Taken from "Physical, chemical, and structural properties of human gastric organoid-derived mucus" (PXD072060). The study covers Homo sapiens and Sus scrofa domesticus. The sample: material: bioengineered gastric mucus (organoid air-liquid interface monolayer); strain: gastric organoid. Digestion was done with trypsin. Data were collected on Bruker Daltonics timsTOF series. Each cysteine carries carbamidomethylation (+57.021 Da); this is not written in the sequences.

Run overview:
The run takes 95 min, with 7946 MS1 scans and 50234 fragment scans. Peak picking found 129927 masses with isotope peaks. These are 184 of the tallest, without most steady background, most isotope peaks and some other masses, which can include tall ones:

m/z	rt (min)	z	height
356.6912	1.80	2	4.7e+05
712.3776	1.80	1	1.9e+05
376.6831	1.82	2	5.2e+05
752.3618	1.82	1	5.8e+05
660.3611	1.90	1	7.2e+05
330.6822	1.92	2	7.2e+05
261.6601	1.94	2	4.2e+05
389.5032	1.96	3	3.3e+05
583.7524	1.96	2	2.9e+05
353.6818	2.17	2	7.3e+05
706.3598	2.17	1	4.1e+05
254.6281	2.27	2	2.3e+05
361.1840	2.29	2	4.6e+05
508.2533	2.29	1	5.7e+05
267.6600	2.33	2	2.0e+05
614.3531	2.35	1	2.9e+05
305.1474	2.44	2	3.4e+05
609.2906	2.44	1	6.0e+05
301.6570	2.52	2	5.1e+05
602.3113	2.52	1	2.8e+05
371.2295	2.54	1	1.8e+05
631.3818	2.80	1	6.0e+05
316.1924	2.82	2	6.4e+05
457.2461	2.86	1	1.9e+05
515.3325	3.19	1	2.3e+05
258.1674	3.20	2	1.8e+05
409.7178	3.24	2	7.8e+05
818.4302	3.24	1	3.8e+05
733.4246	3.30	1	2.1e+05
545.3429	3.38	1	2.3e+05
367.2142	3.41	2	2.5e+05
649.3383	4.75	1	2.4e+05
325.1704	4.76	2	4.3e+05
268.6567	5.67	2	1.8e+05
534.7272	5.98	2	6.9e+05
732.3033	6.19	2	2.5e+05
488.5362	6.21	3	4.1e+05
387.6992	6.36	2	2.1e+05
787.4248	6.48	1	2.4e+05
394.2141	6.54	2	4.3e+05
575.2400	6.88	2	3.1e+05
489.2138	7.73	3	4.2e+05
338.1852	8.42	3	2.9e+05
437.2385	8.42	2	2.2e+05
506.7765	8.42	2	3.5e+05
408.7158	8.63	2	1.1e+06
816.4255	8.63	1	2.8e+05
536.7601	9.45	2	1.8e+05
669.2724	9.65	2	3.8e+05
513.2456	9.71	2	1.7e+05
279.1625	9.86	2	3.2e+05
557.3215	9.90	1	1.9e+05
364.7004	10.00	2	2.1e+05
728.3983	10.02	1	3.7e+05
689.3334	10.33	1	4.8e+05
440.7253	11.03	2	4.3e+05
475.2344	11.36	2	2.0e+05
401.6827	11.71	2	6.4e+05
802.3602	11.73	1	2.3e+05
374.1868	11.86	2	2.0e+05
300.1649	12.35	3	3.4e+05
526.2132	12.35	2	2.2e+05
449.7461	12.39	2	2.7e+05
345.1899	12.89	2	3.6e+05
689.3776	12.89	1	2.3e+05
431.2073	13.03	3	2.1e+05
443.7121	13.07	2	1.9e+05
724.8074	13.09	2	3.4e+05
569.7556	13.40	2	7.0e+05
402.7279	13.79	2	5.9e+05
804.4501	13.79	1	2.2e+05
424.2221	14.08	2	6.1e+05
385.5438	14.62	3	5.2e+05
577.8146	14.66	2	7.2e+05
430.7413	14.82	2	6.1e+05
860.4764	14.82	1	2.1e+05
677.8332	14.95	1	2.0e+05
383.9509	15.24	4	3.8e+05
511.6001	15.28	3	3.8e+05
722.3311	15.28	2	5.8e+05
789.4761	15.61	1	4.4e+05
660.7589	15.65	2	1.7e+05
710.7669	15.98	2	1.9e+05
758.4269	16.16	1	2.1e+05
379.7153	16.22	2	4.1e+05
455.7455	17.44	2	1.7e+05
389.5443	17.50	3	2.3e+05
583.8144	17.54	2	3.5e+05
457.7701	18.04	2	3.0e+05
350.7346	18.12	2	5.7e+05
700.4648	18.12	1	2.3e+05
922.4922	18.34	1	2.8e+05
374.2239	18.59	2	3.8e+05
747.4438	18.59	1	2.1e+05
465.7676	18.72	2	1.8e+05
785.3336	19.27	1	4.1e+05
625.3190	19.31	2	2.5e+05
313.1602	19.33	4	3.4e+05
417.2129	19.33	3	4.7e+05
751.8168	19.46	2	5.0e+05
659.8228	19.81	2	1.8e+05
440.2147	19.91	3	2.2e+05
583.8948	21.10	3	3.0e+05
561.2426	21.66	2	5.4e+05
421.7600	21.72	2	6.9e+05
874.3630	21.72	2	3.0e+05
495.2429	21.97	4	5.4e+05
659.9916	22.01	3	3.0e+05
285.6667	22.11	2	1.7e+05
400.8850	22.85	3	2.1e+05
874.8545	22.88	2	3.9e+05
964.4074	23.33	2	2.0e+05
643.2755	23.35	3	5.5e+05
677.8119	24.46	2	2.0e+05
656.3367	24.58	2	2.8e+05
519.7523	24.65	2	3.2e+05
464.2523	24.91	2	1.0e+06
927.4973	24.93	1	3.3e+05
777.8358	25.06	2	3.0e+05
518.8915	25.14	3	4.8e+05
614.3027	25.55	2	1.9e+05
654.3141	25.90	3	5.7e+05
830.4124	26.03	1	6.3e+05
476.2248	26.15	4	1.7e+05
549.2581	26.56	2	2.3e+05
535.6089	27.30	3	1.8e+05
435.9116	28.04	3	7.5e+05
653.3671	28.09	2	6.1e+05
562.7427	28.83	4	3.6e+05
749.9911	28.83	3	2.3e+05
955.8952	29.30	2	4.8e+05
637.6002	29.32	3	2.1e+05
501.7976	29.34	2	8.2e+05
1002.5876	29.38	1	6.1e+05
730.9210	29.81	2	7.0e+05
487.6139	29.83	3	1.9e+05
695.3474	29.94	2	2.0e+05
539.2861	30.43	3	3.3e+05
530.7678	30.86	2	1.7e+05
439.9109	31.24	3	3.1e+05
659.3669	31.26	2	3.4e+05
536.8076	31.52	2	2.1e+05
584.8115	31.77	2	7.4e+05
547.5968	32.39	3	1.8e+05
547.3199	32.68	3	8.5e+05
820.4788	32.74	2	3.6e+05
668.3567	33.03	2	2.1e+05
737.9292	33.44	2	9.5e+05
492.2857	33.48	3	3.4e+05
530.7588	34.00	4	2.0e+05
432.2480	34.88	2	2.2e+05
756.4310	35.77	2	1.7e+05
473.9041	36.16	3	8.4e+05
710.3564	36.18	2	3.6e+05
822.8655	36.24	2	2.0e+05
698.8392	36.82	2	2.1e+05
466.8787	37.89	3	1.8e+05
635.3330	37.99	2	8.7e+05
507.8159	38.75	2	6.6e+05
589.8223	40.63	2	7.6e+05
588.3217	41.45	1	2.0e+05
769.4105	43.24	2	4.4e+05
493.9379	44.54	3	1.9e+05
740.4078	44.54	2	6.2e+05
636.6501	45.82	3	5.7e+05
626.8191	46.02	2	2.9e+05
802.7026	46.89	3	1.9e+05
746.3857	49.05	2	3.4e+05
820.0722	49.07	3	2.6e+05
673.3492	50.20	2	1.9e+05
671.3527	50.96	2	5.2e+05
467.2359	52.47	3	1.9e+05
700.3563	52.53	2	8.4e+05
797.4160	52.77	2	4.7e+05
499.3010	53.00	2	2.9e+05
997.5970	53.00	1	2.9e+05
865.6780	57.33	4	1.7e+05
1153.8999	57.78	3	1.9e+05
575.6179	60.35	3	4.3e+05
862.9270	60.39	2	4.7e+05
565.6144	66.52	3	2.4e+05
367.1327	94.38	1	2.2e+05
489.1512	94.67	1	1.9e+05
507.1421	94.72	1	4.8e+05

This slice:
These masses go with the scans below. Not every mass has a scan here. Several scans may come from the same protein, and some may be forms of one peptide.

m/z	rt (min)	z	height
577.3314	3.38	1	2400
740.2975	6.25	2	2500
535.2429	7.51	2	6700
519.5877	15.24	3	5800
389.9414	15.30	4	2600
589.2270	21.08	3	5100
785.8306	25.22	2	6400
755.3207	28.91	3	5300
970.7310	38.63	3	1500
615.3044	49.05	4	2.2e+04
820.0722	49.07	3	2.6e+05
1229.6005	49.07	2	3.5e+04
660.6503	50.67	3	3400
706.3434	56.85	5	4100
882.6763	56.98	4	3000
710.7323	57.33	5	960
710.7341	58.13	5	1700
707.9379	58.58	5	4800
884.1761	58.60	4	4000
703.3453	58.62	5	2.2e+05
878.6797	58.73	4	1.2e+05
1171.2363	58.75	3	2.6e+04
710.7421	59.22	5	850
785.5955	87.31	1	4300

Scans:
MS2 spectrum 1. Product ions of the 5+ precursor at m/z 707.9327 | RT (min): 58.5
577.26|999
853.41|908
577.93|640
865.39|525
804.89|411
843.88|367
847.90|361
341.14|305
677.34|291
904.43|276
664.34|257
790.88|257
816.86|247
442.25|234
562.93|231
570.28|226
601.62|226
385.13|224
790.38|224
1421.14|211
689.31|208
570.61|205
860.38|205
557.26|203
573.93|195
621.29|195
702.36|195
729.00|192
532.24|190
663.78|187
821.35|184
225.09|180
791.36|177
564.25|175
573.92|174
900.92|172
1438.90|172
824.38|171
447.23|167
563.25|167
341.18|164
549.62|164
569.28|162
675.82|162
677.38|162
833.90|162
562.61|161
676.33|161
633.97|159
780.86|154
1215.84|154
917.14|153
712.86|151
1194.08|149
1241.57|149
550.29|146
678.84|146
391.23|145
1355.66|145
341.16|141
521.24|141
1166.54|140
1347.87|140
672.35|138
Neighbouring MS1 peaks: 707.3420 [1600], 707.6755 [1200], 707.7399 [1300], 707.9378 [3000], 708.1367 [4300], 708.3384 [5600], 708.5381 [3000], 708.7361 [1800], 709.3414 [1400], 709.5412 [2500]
ID: SHCIAEVEKDAIPENLPPLTADFAEDKDVCK and an aluminium ion in place of three protons (+23.958 Da), position not fixed by the fragments
Probability correct: 0.40
Annotation: 341.14 (internal-PEN), 385.13 (b3), 521.24 (y4), 577.26 (y15(3+)), 790.38 (b14(2+)), 790.88 (b14(2+) M+1), 816.86 (y14(2+)), 865.39 (y15(2+)), 1241.57 (y22(2+))

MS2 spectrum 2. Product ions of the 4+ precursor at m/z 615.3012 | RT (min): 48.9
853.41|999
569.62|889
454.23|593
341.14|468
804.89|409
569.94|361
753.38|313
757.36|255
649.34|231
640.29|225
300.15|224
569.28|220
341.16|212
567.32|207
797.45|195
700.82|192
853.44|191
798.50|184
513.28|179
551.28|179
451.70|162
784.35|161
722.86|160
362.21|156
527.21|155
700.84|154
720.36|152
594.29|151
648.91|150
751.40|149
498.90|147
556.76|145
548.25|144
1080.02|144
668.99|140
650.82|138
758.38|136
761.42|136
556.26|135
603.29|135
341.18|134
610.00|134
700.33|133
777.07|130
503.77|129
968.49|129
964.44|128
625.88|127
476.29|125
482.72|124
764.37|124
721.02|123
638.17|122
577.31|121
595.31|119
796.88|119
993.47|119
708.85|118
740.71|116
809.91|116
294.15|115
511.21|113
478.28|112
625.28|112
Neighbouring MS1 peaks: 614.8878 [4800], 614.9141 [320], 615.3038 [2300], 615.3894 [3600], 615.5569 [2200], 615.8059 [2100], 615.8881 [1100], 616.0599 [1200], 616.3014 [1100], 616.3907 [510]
ID: DAIPENLPPLTADFAEDKDVCK
Probability correct: 0.90
Annotation: 300.15 (b3), 341.14 (internal-PEN), 482.72 (y8(2+)), 556.26 (y9(2+)), 556.76 (y9(2+) M+1), 569.28 (y15(3+)), 595.31 (internal-PPLTAD), 640.29 (b6), 649.34 (y5), 720.36 (y19(3+)), 753.38 (b7), 764.37 (y6), 804.89 (y14(2+)), 853.41 (y15(2+)), 964.44 (y8), 1080.02 (y19(2+))

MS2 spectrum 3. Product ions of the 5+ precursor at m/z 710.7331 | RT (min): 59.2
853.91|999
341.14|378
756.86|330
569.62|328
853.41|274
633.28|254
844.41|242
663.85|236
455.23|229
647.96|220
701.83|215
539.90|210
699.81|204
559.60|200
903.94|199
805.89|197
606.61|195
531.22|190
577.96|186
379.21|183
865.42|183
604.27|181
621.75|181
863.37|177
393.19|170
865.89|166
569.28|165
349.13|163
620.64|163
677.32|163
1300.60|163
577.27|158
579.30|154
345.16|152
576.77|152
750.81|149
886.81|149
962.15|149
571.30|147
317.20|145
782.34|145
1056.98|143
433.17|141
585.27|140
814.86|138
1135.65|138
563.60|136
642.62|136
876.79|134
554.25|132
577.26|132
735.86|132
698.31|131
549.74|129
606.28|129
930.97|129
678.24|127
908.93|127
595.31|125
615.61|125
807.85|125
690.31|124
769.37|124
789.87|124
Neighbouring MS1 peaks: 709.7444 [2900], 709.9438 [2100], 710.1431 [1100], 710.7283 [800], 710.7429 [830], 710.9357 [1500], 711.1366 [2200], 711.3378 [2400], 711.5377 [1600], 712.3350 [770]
ID: no confident match

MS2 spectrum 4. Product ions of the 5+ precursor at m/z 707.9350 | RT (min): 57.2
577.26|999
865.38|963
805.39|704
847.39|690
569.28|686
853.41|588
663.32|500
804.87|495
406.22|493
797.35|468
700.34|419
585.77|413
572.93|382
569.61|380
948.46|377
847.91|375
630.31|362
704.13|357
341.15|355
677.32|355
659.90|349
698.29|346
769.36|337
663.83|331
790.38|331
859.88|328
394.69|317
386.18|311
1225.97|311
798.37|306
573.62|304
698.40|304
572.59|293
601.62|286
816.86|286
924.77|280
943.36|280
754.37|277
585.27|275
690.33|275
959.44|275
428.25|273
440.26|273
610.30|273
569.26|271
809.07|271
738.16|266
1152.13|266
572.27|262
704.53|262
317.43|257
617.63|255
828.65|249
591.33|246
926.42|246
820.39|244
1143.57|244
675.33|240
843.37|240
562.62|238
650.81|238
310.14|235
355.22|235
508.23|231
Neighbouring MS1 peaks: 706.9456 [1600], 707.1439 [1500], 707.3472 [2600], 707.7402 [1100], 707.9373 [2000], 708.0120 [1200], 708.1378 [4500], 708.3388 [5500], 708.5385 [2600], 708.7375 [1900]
ID: SHCIAEVEKDAIPENLPPLTADFAEDKDVCK with an aluminium ion in place of three protons (+23.958 Da); the site is not settled
Probability correct: 0.40
Annotation: 341.15 (internal-PEN), 406.22 (y3), 428.25 (internal-KDAI), 569.26 (b5), 577.26 (y15(3+)), 585.27 (b10(2+)), 677.32 (b12(2+)), 698.29 (b6), 704.53 (parent-NH3(5+)), 769.36 (a7), 790.38 (b14(2+)), 797.35 (b7), 816.86 (y14(2+)), 847.39 (b15(2+)), 865.38 (y15(2+)), 924.77 (b25(3+)), 926.42 (b8), 1143.57 (b21(2+))

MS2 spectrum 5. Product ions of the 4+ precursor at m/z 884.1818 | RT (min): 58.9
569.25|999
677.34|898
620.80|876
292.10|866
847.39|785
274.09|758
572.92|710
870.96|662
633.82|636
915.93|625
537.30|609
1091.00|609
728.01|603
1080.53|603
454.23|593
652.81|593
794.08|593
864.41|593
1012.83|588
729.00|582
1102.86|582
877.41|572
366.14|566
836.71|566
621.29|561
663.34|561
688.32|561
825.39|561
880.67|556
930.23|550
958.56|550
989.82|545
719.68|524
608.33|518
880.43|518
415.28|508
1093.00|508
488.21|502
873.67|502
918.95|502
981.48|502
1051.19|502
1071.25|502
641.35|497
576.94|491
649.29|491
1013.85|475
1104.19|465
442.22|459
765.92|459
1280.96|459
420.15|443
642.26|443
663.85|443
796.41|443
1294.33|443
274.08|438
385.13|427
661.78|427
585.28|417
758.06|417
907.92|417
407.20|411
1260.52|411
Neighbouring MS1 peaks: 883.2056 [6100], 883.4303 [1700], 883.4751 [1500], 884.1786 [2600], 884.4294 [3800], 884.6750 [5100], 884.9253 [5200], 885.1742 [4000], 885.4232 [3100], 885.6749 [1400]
ID: not identified

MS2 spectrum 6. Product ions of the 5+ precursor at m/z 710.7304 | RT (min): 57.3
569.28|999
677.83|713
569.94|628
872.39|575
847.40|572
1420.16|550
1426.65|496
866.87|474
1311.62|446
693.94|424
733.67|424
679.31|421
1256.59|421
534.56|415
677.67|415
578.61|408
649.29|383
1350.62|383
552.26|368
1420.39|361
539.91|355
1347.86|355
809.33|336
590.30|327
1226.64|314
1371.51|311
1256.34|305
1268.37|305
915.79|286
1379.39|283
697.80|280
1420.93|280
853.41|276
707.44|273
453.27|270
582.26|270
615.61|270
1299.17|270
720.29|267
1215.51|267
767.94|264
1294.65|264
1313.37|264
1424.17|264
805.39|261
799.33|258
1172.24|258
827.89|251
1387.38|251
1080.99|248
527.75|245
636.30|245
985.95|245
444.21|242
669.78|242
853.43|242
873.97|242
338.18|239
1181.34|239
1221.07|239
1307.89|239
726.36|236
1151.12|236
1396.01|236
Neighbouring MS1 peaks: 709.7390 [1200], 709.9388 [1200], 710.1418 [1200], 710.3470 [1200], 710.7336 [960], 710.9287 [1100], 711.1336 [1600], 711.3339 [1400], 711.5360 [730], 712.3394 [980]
ID: unknown

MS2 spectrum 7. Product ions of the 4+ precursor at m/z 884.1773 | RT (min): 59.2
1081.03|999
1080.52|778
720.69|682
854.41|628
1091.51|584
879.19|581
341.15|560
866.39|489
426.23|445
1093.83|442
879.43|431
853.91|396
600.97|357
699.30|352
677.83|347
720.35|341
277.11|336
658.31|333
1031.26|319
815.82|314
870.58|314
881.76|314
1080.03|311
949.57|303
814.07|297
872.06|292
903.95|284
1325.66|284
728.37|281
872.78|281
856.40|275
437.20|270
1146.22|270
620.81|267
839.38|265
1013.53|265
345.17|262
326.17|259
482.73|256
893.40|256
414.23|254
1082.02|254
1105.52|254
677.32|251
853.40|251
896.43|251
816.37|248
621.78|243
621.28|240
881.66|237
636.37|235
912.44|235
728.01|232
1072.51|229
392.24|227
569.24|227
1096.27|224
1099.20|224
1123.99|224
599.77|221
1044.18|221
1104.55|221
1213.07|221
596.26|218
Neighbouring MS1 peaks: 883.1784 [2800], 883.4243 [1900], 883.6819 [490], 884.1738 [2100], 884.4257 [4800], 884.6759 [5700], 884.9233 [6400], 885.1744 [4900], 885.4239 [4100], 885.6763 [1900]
ID: unidentified

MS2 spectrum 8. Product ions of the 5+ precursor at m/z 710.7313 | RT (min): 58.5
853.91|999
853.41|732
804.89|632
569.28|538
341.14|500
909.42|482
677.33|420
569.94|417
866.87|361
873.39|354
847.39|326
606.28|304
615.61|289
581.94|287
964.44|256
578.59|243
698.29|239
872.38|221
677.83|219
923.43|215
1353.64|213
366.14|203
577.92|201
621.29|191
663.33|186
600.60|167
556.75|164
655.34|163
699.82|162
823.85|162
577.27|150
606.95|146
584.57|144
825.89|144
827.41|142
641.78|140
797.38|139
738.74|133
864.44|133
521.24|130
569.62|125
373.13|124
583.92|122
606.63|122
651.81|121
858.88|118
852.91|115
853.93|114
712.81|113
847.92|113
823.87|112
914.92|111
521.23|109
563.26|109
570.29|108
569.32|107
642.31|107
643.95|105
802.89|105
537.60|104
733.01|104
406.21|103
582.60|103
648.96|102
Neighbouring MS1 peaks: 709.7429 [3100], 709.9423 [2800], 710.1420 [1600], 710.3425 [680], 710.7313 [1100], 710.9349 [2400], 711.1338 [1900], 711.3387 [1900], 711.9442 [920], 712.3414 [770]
ID: no reliable match

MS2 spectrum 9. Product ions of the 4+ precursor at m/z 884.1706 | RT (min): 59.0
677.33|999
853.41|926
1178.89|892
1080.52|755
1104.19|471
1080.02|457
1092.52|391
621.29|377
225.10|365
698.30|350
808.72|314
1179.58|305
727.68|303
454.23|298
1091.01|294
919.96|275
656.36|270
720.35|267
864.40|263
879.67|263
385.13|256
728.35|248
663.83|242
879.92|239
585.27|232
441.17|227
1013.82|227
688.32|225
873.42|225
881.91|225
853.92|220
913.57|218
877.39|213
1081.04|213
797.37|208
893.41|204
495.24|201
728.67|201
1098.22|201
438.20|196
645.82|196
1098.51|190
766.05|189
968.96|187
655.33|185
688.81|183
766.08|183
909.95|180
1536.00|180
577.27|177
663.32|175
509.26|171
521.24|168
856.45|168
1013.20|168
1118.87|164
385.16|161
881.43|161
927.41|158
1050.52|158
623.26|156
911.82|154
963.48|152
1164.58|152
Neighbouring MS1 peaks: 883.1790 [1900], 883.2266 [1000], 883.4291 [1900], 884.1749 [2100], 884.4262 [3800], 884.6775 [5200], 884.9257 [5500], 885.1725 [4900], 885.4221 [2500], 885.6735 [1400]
ID: SHCIAEVEKDAIPENLPPLTADFAEDKDVCK and a sodium ion in place of a proton (+21.982 Da), position not fixed by the fragments
Probability correct: 0.40
Annotation: 225.10 (b2), 385.13 (b3), 438.20 (y7-H2O(2+)), 521.24 (y4), 585.27 (b10(2+)), 677.33 (b12(2+)), 698.30 (b6), 727.68 (y19(3+)), 797.37 (b7), 853.41 (y15(2+)), 879.67 (parent-H2O(4+)), 879.92 (parent-NH3(4+)), 893.41 (y7), 909.95 (y16(2+)), 1050.52 (y28(3+)), 1091.01 (y19(2+))

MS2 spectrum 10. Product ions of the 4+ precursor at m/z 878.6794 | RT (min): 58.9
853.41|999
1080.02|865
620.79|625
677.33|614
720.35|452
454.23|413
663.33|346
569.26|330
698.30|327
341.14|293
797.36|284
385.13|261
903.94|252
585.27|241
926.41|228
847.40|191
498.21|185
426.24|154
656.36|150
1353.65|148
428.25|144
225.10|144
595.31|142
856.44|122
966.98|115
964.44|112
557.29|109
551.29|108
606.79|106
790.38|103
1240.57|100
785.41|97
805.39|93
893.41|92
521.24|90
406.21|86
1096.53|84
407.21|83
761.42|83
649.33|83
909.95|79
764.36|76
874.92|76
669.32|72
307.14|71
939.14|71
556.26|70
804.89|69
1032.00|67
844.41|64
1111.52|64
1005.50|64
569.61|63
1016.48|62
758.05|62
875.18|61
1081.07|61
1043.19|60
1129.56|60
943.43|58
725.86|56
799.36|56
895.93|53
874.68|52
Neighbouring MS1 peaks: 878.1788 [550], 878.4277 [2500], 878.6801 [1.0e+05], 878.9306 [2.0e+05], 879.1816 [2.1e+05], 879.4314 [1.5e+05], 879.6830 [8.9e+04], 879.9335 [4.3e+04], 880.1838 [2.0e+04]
Relative to scan 2, this peptide measures about 1053.51 Da heavier. The peaks in common include scan 2's y5, y6, y8, y9(2+), y14(2+), y15(2+), y19(2+) and y19(3+). Shifted by that mass: scan 2's b3 to 1353.65 (b12 here).
ID: SHCIAEVEKDAIPENLPPLTADFAEDKDVCK
Probability correct: 0.99
Annotation: 225.10 (b2), 307.14 (y2), 341.14 (internal-PEN), 385.13 (b3), 406.21 (y3), 428.25 (internal-KDAI), 454.23 (internal-IPEN), 498.21 (b4), 521.24 (y4), 551.29 (internal-PENLP), 556.26 (y9(2+)), 569.26 (b5), 585.27 (b10(2+)), 595.31 (internal-PPLTAD), 620.79 (b11(2+)), 649.33 (y5), 677.33 (b12(2+)), 698.30 (b6), 720.35 (y19(3+)), 725.86 (b13(2+)), 758.05 (y20(3+)), 764.36 (y6), 790.38 (b14(2+)), 797.36 (b7), 804.89 (y14(2+)), 805.39 (y14(2+) M+1), 844.41 (y15-H2O(2+)), 847.40 (b15(2+)), 853.41 (y15(2+)), 893.41 (y7), 903.94 (b16(2+)), 909.95 (y16(2+)), 926.41 (b8), 964.44 (y8), 966.98 (y17(2+)), 1005.50 (y27(3+)), 1043.19 (y28(3+)), 1080.02 (y19(2+)), 1096.53 (y29(3+)), 1111.52 (y9), 1240.57 (b11), 1353.65 (b12)

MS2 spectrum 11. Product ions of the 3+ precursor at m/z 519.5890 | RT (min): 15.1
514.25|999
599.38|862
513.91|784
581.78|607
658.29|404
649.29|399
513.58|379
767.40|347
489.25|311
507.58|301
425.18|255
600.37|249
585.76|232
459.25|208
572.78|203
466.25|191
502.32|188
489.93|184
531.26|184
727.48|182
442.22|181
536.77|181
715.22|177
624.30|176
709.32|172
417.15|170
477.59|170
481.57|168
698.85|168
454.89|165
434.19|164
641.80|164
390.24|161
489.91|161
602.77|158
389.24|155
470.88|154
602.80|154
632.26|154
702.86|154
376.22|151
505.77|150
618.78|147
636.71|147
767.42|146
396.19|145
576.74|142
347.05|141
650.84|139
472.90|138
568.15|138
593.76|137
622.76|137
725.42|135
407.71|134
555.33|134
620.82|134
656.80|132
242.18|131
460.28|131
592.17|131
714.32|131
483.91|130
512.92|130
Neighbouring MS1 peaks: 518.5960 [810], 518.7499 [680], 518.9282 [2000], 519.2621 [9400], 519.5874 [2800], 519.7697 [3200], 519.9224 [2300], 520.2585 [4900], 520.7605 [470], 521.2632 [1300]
ID: LKECCDKPLLEK with an aluminium ion in place of three protons (+23.958 Da); the site is not settled
Probability correct: 0.90
Annotation: 389.24 (y3), 502.32 (y4), 513.58 (parent-H2O(3+)), 513.91 (parent-NH3(3+)), 514.25 (parent-NH3(3+) M+1), 531.26 (b4), 593.76 (y9(2+)), 599.38 (y5), 649.29 (y10-H2O(2+)), 658.29 (y10(2+)), 727.48 (y6)

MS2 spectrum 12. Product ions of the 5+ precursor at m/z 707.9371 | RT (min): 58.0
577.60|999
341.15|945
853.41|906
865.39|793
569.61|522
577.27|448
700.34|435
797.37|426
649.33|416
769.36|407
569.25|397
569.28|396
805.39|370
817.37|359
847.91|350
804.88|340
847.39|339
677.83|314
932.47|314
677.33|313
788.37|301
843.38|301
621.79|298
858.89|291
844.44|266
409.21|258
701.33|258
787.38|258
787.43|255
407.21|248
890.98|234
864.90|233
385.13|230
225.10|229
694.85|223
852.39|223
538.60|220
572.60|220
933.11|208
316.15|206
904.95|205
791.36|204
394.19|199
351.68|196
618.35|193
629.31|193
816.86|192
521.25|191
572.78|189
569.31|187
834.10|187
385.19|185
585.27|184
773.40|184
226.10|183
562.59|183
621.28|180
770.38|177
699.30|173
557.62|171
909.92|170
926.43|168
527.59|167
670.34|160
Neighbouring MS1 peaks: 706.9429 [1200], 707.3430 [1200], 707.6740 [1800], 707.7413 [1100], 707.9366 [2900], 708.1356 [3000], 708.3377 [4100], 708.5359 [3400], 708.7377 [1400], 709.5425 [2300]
ID: SHCIAEVEKDAIPENLPPLTADFAEDKDVCK, carrying an aluminium ion in place of three protons (+23.958 Da) at an undetermined site
Probability correct: 0.40
Annotation: 225.10 (b2), 341.15 (internal-PEN), 385.13 (b3), 569.25 (b5), 577.27 (y15(3+)), 585.27 (b10(2+)), 649.33 (y5), 677.33 (b12(2+)), 677.83 (b12(2+) M+1), 769.36 (a7), 797.37 (b7), 816.86 (y14(2+)), 817.37 (y14(2+) M+1), 847.39 (b15(2+)), 865.39 (y15(2+))

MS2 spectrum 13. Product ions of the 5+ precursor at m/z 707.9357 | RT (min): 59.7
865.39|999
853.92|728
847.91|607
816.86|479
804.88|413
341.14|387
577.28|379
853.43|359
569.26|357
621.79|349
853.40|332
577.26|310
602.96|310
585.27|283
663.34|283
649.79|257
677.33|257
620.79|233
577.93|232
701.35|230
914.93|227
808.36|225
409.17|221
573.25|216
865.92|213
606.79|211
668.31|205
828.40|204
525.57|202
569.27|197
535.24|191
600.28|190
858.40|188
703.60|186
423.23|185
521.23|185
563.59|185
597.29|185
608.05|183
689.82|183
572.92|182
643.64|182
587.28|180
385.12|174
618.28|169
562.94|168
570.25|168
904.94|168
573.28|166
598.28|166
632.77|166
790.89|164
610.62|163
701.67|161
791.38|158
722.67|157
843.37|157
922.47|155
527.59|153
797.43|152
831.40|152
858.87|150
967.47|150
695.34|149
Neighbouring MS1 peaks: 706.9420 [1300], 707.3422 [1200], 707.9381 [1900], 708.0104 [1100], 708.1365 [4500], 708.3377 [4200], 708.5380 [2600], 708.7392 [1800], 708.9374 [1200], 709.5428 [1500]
ID: no reliable match

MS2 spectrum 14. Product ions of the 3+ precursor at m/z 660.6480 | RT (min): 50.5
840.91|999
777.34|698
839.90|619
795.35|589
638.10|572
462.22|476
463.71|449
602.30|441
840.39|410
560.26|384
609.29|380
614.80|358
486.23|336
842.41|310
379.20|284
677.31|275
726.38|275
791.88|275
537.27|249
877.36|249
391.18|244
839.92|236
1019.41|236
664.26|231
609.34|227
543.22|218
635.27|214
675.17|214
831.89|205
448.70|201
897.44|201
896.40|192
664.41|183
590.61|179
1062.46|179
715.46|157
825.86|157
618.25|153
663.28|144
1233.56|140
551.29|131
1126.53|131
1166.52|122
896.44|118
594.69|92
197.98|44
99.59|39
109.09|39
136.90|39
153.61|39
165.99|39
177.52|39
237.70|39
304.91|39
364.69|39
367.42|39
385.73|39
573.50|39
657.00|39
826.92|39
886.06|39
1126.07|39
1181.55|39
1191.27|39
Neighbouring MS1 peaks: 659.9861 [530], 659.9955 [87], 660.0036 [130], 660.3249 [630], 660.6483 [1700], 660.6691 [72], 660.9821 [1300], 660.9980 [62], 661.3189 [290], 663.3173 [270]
ID: DAIPENLPPLTADFAEDK + an aluminium ion in place of three protons (+23.958 Da) (site open)
Probability correct: 0.40
Annotation: 379.20 (b4-H2O), 391.18 (y3), 448.70 (y8(2+)), 462.22 (y4), 602.30 (y11(2+)), 609.29 (y5), 664.26 (b6), 777.34 (b7), 795.35 (y7), 831.89 (y15-H2O(2+)), 896.40 (y8), 897.44 (y16(2+))

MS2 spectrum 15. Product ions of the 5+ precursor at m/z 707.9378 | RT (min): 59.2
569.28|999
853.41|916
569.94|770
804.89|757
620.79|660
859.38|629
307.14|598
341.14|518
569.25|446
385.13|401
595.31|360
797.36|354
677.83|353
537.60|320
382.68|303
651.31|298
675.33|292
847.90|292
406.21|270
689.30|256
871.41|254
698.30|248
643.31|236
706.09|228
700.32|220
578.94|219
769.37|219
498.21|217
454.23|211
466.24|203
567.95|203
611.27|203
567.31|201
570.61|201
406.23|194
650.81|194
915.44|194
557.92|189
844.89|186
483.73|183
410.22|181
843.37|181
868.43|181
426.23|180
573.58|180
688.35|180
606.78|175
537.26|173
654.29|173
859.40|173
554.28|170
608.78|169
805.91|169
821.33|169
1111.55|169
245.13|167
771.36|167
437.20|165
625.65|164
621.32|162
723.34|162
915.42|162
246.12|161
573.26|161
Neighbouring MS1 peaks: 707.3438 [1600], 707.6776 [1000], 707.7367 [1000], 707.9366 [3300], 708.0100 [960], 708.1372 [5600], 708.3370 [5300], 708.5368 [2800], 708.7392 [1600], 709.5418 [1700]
ID: SHCIAEVEKDAIPENLPPLTADFAEDKDVCK + an aluminium ion in place of three protons (+23.958 Da) (site open)
Probability correct: 0.40
Annotation: 307.14 (y2), 382.68 (y6(2+)), 385.13 (b3), 406.21 (y3), 498.21 (b4), 569.25 (b5), 569.28 (y15(3+)), 573.26 (b15(3+)), 595.31 (internal-PPLTAD), 620.79 (b11(2+)), 643.31 (b17(3+)), 698.30 (b6), 769.37 (a7), 797.36 (b7), 804.89 (y14(2+)), 844.89 (y15-NH3(2+)), 853.41 (y15(2+)), 859.38 (b15(2+))

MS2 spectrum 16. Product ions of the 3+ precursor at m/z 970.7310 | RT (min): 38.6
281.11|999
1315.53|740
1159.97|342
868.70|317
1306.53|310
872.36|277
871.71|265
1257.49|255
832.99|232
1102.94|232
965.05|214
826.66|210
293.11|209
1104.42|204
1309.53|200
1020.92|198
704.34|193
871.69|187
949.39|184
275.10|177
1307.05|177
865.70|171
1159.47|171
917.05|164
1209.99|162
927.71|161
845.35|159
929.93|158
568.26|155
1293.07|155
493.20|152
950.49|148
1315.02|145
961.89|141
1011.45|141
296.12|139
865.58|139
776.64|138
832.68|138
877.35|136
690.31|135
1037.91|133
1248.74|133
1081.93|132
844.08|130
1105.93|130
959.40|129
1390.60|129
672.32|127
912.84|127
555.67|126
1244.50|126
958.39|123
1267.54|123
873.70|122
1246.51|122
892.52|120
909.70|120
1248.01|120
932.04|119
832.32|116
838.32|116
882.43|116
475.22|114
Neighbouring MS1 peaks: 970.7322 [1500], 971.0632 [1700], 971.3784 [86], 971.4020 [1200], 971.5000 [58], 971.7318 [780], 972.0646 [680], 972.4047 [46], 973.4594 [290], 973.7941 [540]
ID: EYEATLEECCAKDDPHACYSTVFD
Probability correct: 0.35
Annotation: 275.10 (b2-H2O), 281.11 (y2), 293.11 (b2), 493.20 (b4), 568.26 (y5), 927.71 (y23(3+)), 965.05 (parent-NH3(3+)), 1037.91 (y17(2+)), 1081.93 (b18-NH3(2+)), 1257.49 (b21-NH3(2+)), 1306.53 (b22-H2O(2+)), 1309.53 (y22(2+)), 1315.53 (b22(2+))

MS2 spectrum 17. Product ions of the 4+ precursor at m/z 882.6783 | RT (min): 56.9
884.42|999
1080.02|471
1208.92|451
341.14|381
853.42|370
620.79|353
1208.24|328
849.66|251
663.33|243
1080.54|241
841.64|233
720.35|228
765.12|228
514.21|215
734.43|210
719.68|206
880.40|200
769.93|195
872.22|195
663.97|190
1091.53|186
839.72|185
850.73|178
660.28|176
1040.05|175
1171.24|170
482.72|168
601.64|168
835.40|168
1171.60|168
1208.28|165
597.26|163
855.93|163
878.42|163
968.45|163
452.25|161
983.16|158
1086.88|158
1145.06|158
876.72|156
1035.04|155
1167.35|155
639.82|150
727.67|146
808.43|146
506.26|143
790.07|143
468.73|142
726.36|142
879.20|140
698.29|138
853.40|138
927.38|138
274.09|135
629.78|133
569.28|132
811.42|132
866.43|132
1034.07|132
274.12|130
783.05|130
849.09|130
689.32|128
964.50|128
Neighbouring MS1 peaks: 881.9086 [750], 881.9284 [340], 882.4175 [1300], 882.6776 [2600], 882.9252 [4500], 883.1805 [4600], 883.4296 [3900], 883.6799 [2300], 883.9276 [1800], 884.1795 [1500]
ID: no confident match

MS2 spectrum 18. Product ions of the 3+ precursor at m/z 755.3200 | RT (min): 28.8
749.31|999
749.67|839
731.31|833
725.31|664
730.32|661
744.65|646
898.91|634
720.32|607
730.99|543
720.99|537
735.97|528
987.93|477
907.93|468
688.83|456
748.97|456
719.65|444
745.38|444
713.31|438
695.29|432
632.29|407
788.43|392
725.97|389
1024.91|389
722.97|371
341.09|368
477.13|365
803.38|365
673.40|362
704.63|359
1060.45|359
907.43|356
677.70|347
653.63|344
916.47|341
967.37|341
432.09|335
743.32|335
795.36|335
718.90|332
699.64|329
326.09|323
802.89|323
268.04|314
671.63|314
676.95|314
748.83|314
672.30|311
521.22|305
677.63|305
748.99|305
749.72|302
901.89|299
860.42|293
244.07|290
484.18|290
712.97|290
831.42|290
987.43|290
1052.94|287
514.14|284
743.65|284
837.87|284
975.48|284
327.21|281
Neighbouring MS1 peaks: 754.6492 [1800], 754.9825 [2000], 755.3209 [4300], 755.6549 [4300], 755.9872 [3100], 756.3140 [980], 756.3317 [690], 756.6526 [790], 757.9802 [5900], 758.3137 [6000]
ID: ECCH(ox)GDLLECADDRADLAK
Probability correct: 0.75
Annotation: 432.09 (b3-H2O), 632.29 (y11(2+)), 673.40 (y6), 688.83 (y12(2+)), 745.38 (y13(2+)), 749.31 (parent-H2O(3+)), 788.43 (y7), 802.89 (y14(2+)), 898.91 (y16-H2O(2+)), 907.93 (y16(2+)), 967.37 (b16(2+)), 987.93 (y17(2+))

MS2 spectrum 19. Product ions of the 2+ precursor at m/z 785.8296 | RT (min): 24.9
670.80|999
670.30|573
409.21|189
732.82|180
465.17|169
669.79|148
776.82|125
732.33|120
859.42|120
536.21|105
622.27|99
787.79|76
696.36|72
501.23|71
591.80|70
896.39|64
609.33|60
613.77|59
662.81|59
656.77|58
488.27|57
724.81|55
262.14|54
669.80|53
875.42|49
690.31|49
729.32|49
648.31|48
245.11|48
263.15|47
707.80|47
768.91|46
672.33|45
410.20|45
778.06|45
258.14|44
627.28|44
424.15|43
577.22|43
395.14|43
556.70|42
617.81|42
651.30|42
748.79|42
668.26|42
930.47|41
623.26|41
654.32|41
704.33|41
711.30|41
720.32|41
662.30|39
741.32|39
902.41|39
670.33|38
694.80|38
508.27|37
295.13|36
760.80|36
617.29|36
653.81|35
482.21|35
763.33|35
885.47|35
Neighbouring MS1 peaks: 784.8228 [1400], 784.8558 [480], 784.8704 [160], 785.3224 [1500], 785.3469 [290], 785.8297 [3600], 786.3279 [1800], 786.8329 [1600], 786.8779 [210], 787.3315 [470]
ID: unidentified

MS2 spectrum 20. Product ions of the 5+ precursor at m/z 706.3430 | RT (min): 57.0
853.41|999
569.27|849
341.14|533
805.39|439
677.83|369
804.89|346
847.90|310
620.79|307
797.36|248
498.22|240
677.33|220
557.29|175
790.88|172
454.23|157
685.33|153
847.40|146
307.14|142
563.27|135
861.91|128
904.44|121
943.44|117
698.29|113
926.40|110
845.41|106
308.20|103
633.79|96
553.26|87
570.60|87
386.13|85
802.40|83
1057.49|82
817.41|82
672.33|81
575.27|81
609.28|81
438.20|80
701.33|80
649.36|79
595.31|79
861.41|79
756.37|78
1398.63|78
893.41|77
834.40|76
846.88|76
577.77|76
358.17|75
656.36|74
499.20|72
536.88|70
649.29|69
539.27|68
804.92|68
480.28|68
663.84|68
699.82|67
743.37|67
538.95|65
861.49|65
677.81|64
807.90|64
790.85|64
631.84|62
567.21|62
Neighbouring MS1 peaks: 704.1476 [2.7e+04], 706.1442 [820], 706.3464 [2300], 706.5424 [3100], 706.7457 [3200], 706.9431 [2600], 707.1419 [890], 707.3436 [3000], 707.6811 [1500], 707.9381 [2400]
ID: SHCIAEVEKDAIPENLP(ox)PLTADFAEDKDVCK
Probability correct: 0.20
Competing matches: SHCIAEVEKDAIP(ox)ENLPPLTADFAEDKDVCK, probability 0.10
Positional isomers that this scan does not fully resolve.
Annotation for the leading candidate: 307.14 (y2), 341.14 (internal-PEN), 438.20 (y7-H2O(2+)), 454.23 (internal-IPEN), 498.22 (b4), 620.79 (b11(2+)), 649.29 (y11(2+)), 677.33 (b12(2+)), 698.29 (b6), 699.82 (y12(2+)), 756.37 (y13(2+)), 797.36 (b7), 804.89 (y14(2+)), 805.39 (y14(2+) M+1), 847.40 (b15(2+)), 861.41 (y15(2+)), 861.91 (y15(2+) M+1), 893.41 (y7), 926.40 (b8), 1398.63 (y12)

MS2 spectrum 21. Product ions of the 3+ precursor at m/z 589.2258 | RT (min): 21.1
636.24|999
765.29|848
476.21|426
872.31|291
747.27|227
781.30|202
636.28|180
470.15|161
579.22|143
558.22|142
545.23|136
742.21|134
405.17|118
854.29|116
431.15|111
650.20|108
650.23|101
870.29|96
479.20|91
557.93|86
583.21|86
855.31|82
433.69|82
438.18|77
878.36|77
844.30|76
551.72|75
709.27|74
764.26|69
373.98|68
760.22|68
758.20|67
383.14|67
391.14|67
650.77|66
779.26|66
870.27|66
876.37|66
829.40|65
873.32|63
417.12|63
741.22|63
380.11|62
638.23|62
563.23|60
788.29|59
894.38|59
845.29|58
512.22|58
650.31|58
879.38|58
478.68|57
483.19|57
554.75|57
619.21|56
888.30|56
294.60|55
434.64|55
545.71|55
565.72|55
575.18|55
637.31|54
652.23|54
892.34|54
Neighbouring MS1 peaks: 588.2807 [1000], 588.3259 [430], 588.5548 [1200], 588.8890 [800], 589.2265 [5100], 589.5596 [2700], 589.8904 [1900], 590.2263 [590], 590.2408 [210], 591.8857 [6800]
ID: none found

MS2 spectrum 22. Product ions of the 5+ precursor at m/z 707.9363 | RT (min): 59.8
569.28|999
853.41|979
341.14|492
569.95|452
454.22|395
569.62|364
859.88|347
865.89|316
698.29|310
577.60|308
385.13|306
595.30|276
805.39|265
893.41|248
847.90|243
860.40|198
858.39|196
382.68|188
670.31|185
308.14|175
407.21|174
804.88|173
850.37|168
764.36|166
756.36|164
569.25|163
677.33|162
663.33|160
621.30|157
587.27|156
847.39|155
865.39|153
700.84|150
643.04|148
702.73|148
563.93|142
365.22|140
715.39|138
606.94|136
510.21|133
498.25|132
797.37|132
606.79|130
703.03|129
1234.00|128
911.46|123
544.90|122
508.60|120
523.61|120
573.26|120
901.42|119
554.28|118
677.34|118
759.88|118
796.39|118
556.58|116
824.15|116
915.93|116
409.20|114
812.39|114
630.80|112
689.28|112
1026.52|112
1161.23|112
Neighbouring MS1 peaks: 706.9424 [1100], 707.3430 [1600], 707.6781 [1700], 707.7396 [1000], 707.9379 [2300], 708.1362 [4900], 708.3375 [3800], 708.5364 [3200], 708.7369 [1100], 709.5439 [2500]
ID: SHCIAEVEKDAIPENLPPLTADFAEDKDVCK and an aluminium ion in place of three protons (+23.958 Da), position not fixed by the fragments
Probability correct: 0.40
Annotation: 382.68 (y6(2+)), 385.13 (b3), 569.25 (b5), 569.28 (y15(3+)), 573.26 (b15(3+)), 677.33 (b12(2+)), 698.29 (b6), 756.36 (y13(2+)), 764.36 (y6), 797.37 (b7), 804.88 (y14(2+)), 805.39 (y14(2+) M+1), 850.37 (b15-H2O(2+)), 853.41 (y15(2+)), 893.41 (y7), 915.93 (b16(2+))

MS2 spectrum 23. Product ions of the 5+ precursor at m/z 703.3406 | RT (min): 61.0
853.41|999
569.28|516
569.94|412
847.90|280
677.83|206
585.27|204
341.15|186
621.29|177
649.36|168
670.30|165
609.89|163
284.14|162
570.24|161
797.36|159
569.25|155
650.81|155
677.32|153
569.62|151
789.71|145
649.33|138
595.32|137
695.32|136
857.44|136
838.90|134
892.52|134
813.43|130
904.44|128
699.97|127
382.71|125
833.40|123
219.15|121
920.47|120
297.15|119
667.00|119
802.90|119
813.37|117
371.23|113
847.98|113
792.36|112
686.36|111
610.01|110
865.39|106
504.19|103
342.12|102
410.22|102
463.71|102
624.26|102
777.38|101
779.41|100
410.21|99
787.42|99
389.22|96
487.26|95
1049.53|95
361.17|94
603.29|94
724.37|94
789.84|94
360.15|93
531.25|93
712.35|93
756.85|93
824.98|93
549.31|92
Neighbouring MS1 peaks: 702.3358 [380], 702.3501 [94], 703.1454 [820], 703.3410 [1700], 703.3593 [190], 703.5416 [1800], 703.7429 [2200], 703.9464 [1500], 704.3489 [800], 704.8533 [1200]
ID: SHCIAEVEKDAIPEN(deam)LPPLTADFAEDKDVCK
Probability correct: 0.45
Annotation: 463.71 (b8(2+)), 569.25 (b5), 569.28 (y15(3+)), 585.27 (b10(2+)), 603.29 (b16(3+)), 649.33 (y5), 677.32 (b12(2+)), 797.36 (b7), 847.90 (b15(2+)), 853.41 (y15(2+)), 904.44 (b16(2+))

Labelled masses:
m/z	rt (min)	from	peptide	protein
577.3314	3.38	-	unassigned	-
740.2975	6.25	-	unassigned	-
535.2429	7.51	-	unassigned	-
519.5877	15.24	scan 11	LKECCDKPLLEK, carrying an aluminium ion in place of three protons (+23.958 Da) at an undetermined site	ALB of Bos taurus, a contaminant
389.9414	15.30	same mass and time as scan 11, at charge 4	LKECCDKPLLEK with an aluminium ion in place of three protons (+23.958 Da); the site is not settled	ALB of Bos taurus, a contaminant
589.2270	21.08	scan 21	unassigned	-
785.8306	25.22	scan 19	unassigned	-
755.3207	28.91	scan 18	ECCH(ox)GDLLECADDRADLAK (uncertain)	ALB of Bos taurus, a contaminant, if the peptide is right
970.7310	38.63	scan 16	EYEATLEECCAKDDPHACYSTVFD (only a guess)	ALB of Bos taurus, a contaminant, if the peptide is right
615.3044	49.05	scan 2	DAIPENLPPLTADFAEDKDVCK	ALB of Bos taurus, a contaminant
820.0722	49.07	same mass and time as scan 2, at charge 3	DAIPENLPPLTADFAEDKDVCK	ALB of Bos taurus, a contaminant
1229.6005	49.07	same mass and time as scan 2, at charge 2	DAIPENLPPLTADFAEDKDVCK	ALB of Bos taurus, a contaminant
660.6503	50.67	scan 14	DAIPENLPPLTADFAEDK with an aluminium ion in place of three protons (+23.958 Da); the site is not settled (only a guess)	ALB of Bos taurus, a contaminant, if the peptide is right
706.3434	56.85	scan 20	SHCIAEVEKDAIPENLP(ox)PLTADFAEDKDVCK (only a guess)	ALB of Bos taurus, a contaminant, if the peptide is right
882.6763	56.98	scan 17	unassigned	-
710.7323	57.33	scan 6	unassigned	-
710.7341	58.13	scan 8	unassigned	-
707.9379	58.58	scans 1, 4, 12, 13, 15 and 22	SHCIAEVEKDAIPENLPPLTADFAEDKDVCK + an aluminium ion in place of three protons (+23.958 Da) (site open) (only a guess)	ALB of Bos taurus, a contaminant, if the peptide is right
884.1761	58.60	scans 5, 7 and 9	SHCIAEVEKDAIPENLPPLTADFAEDKDVCK and a sodium ion in place of a proton (+21.982 Da), position not fixed by the fragments (only a guess)	ALB of Bos taurus, a contaminant, if the peptide is right
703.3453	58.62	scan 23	SHCIAEVEKDAIPEN(deam)LPPLTADFAEDKDVCK (only a guess)	ALB of Bos taurus, a contaminant, if the peptide is right
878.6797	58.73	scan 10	SHCIAEVEKDAIPENLPPLTADFAEDKDVCK	ALB of Bos taurus, a contaminant
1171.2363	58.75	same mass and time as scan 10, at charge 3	SHCIAEVEKDAIPENLPPLTADFAEDKDVCK	ALB of Bos taurus, a contaminant
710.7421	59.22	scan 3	unassigned	-
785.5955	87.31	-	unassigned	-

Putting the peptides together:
- Scans 2, 10 and 11: 3 peptides of Albumin (ALB, P02769, Bos taurus), a common contaminant. These scans cover residues 298-340 of its 607 residues. Scans 1, 4, 9, 12, 14, 15, 16, 18, 20, 22 and 23 may belong here too.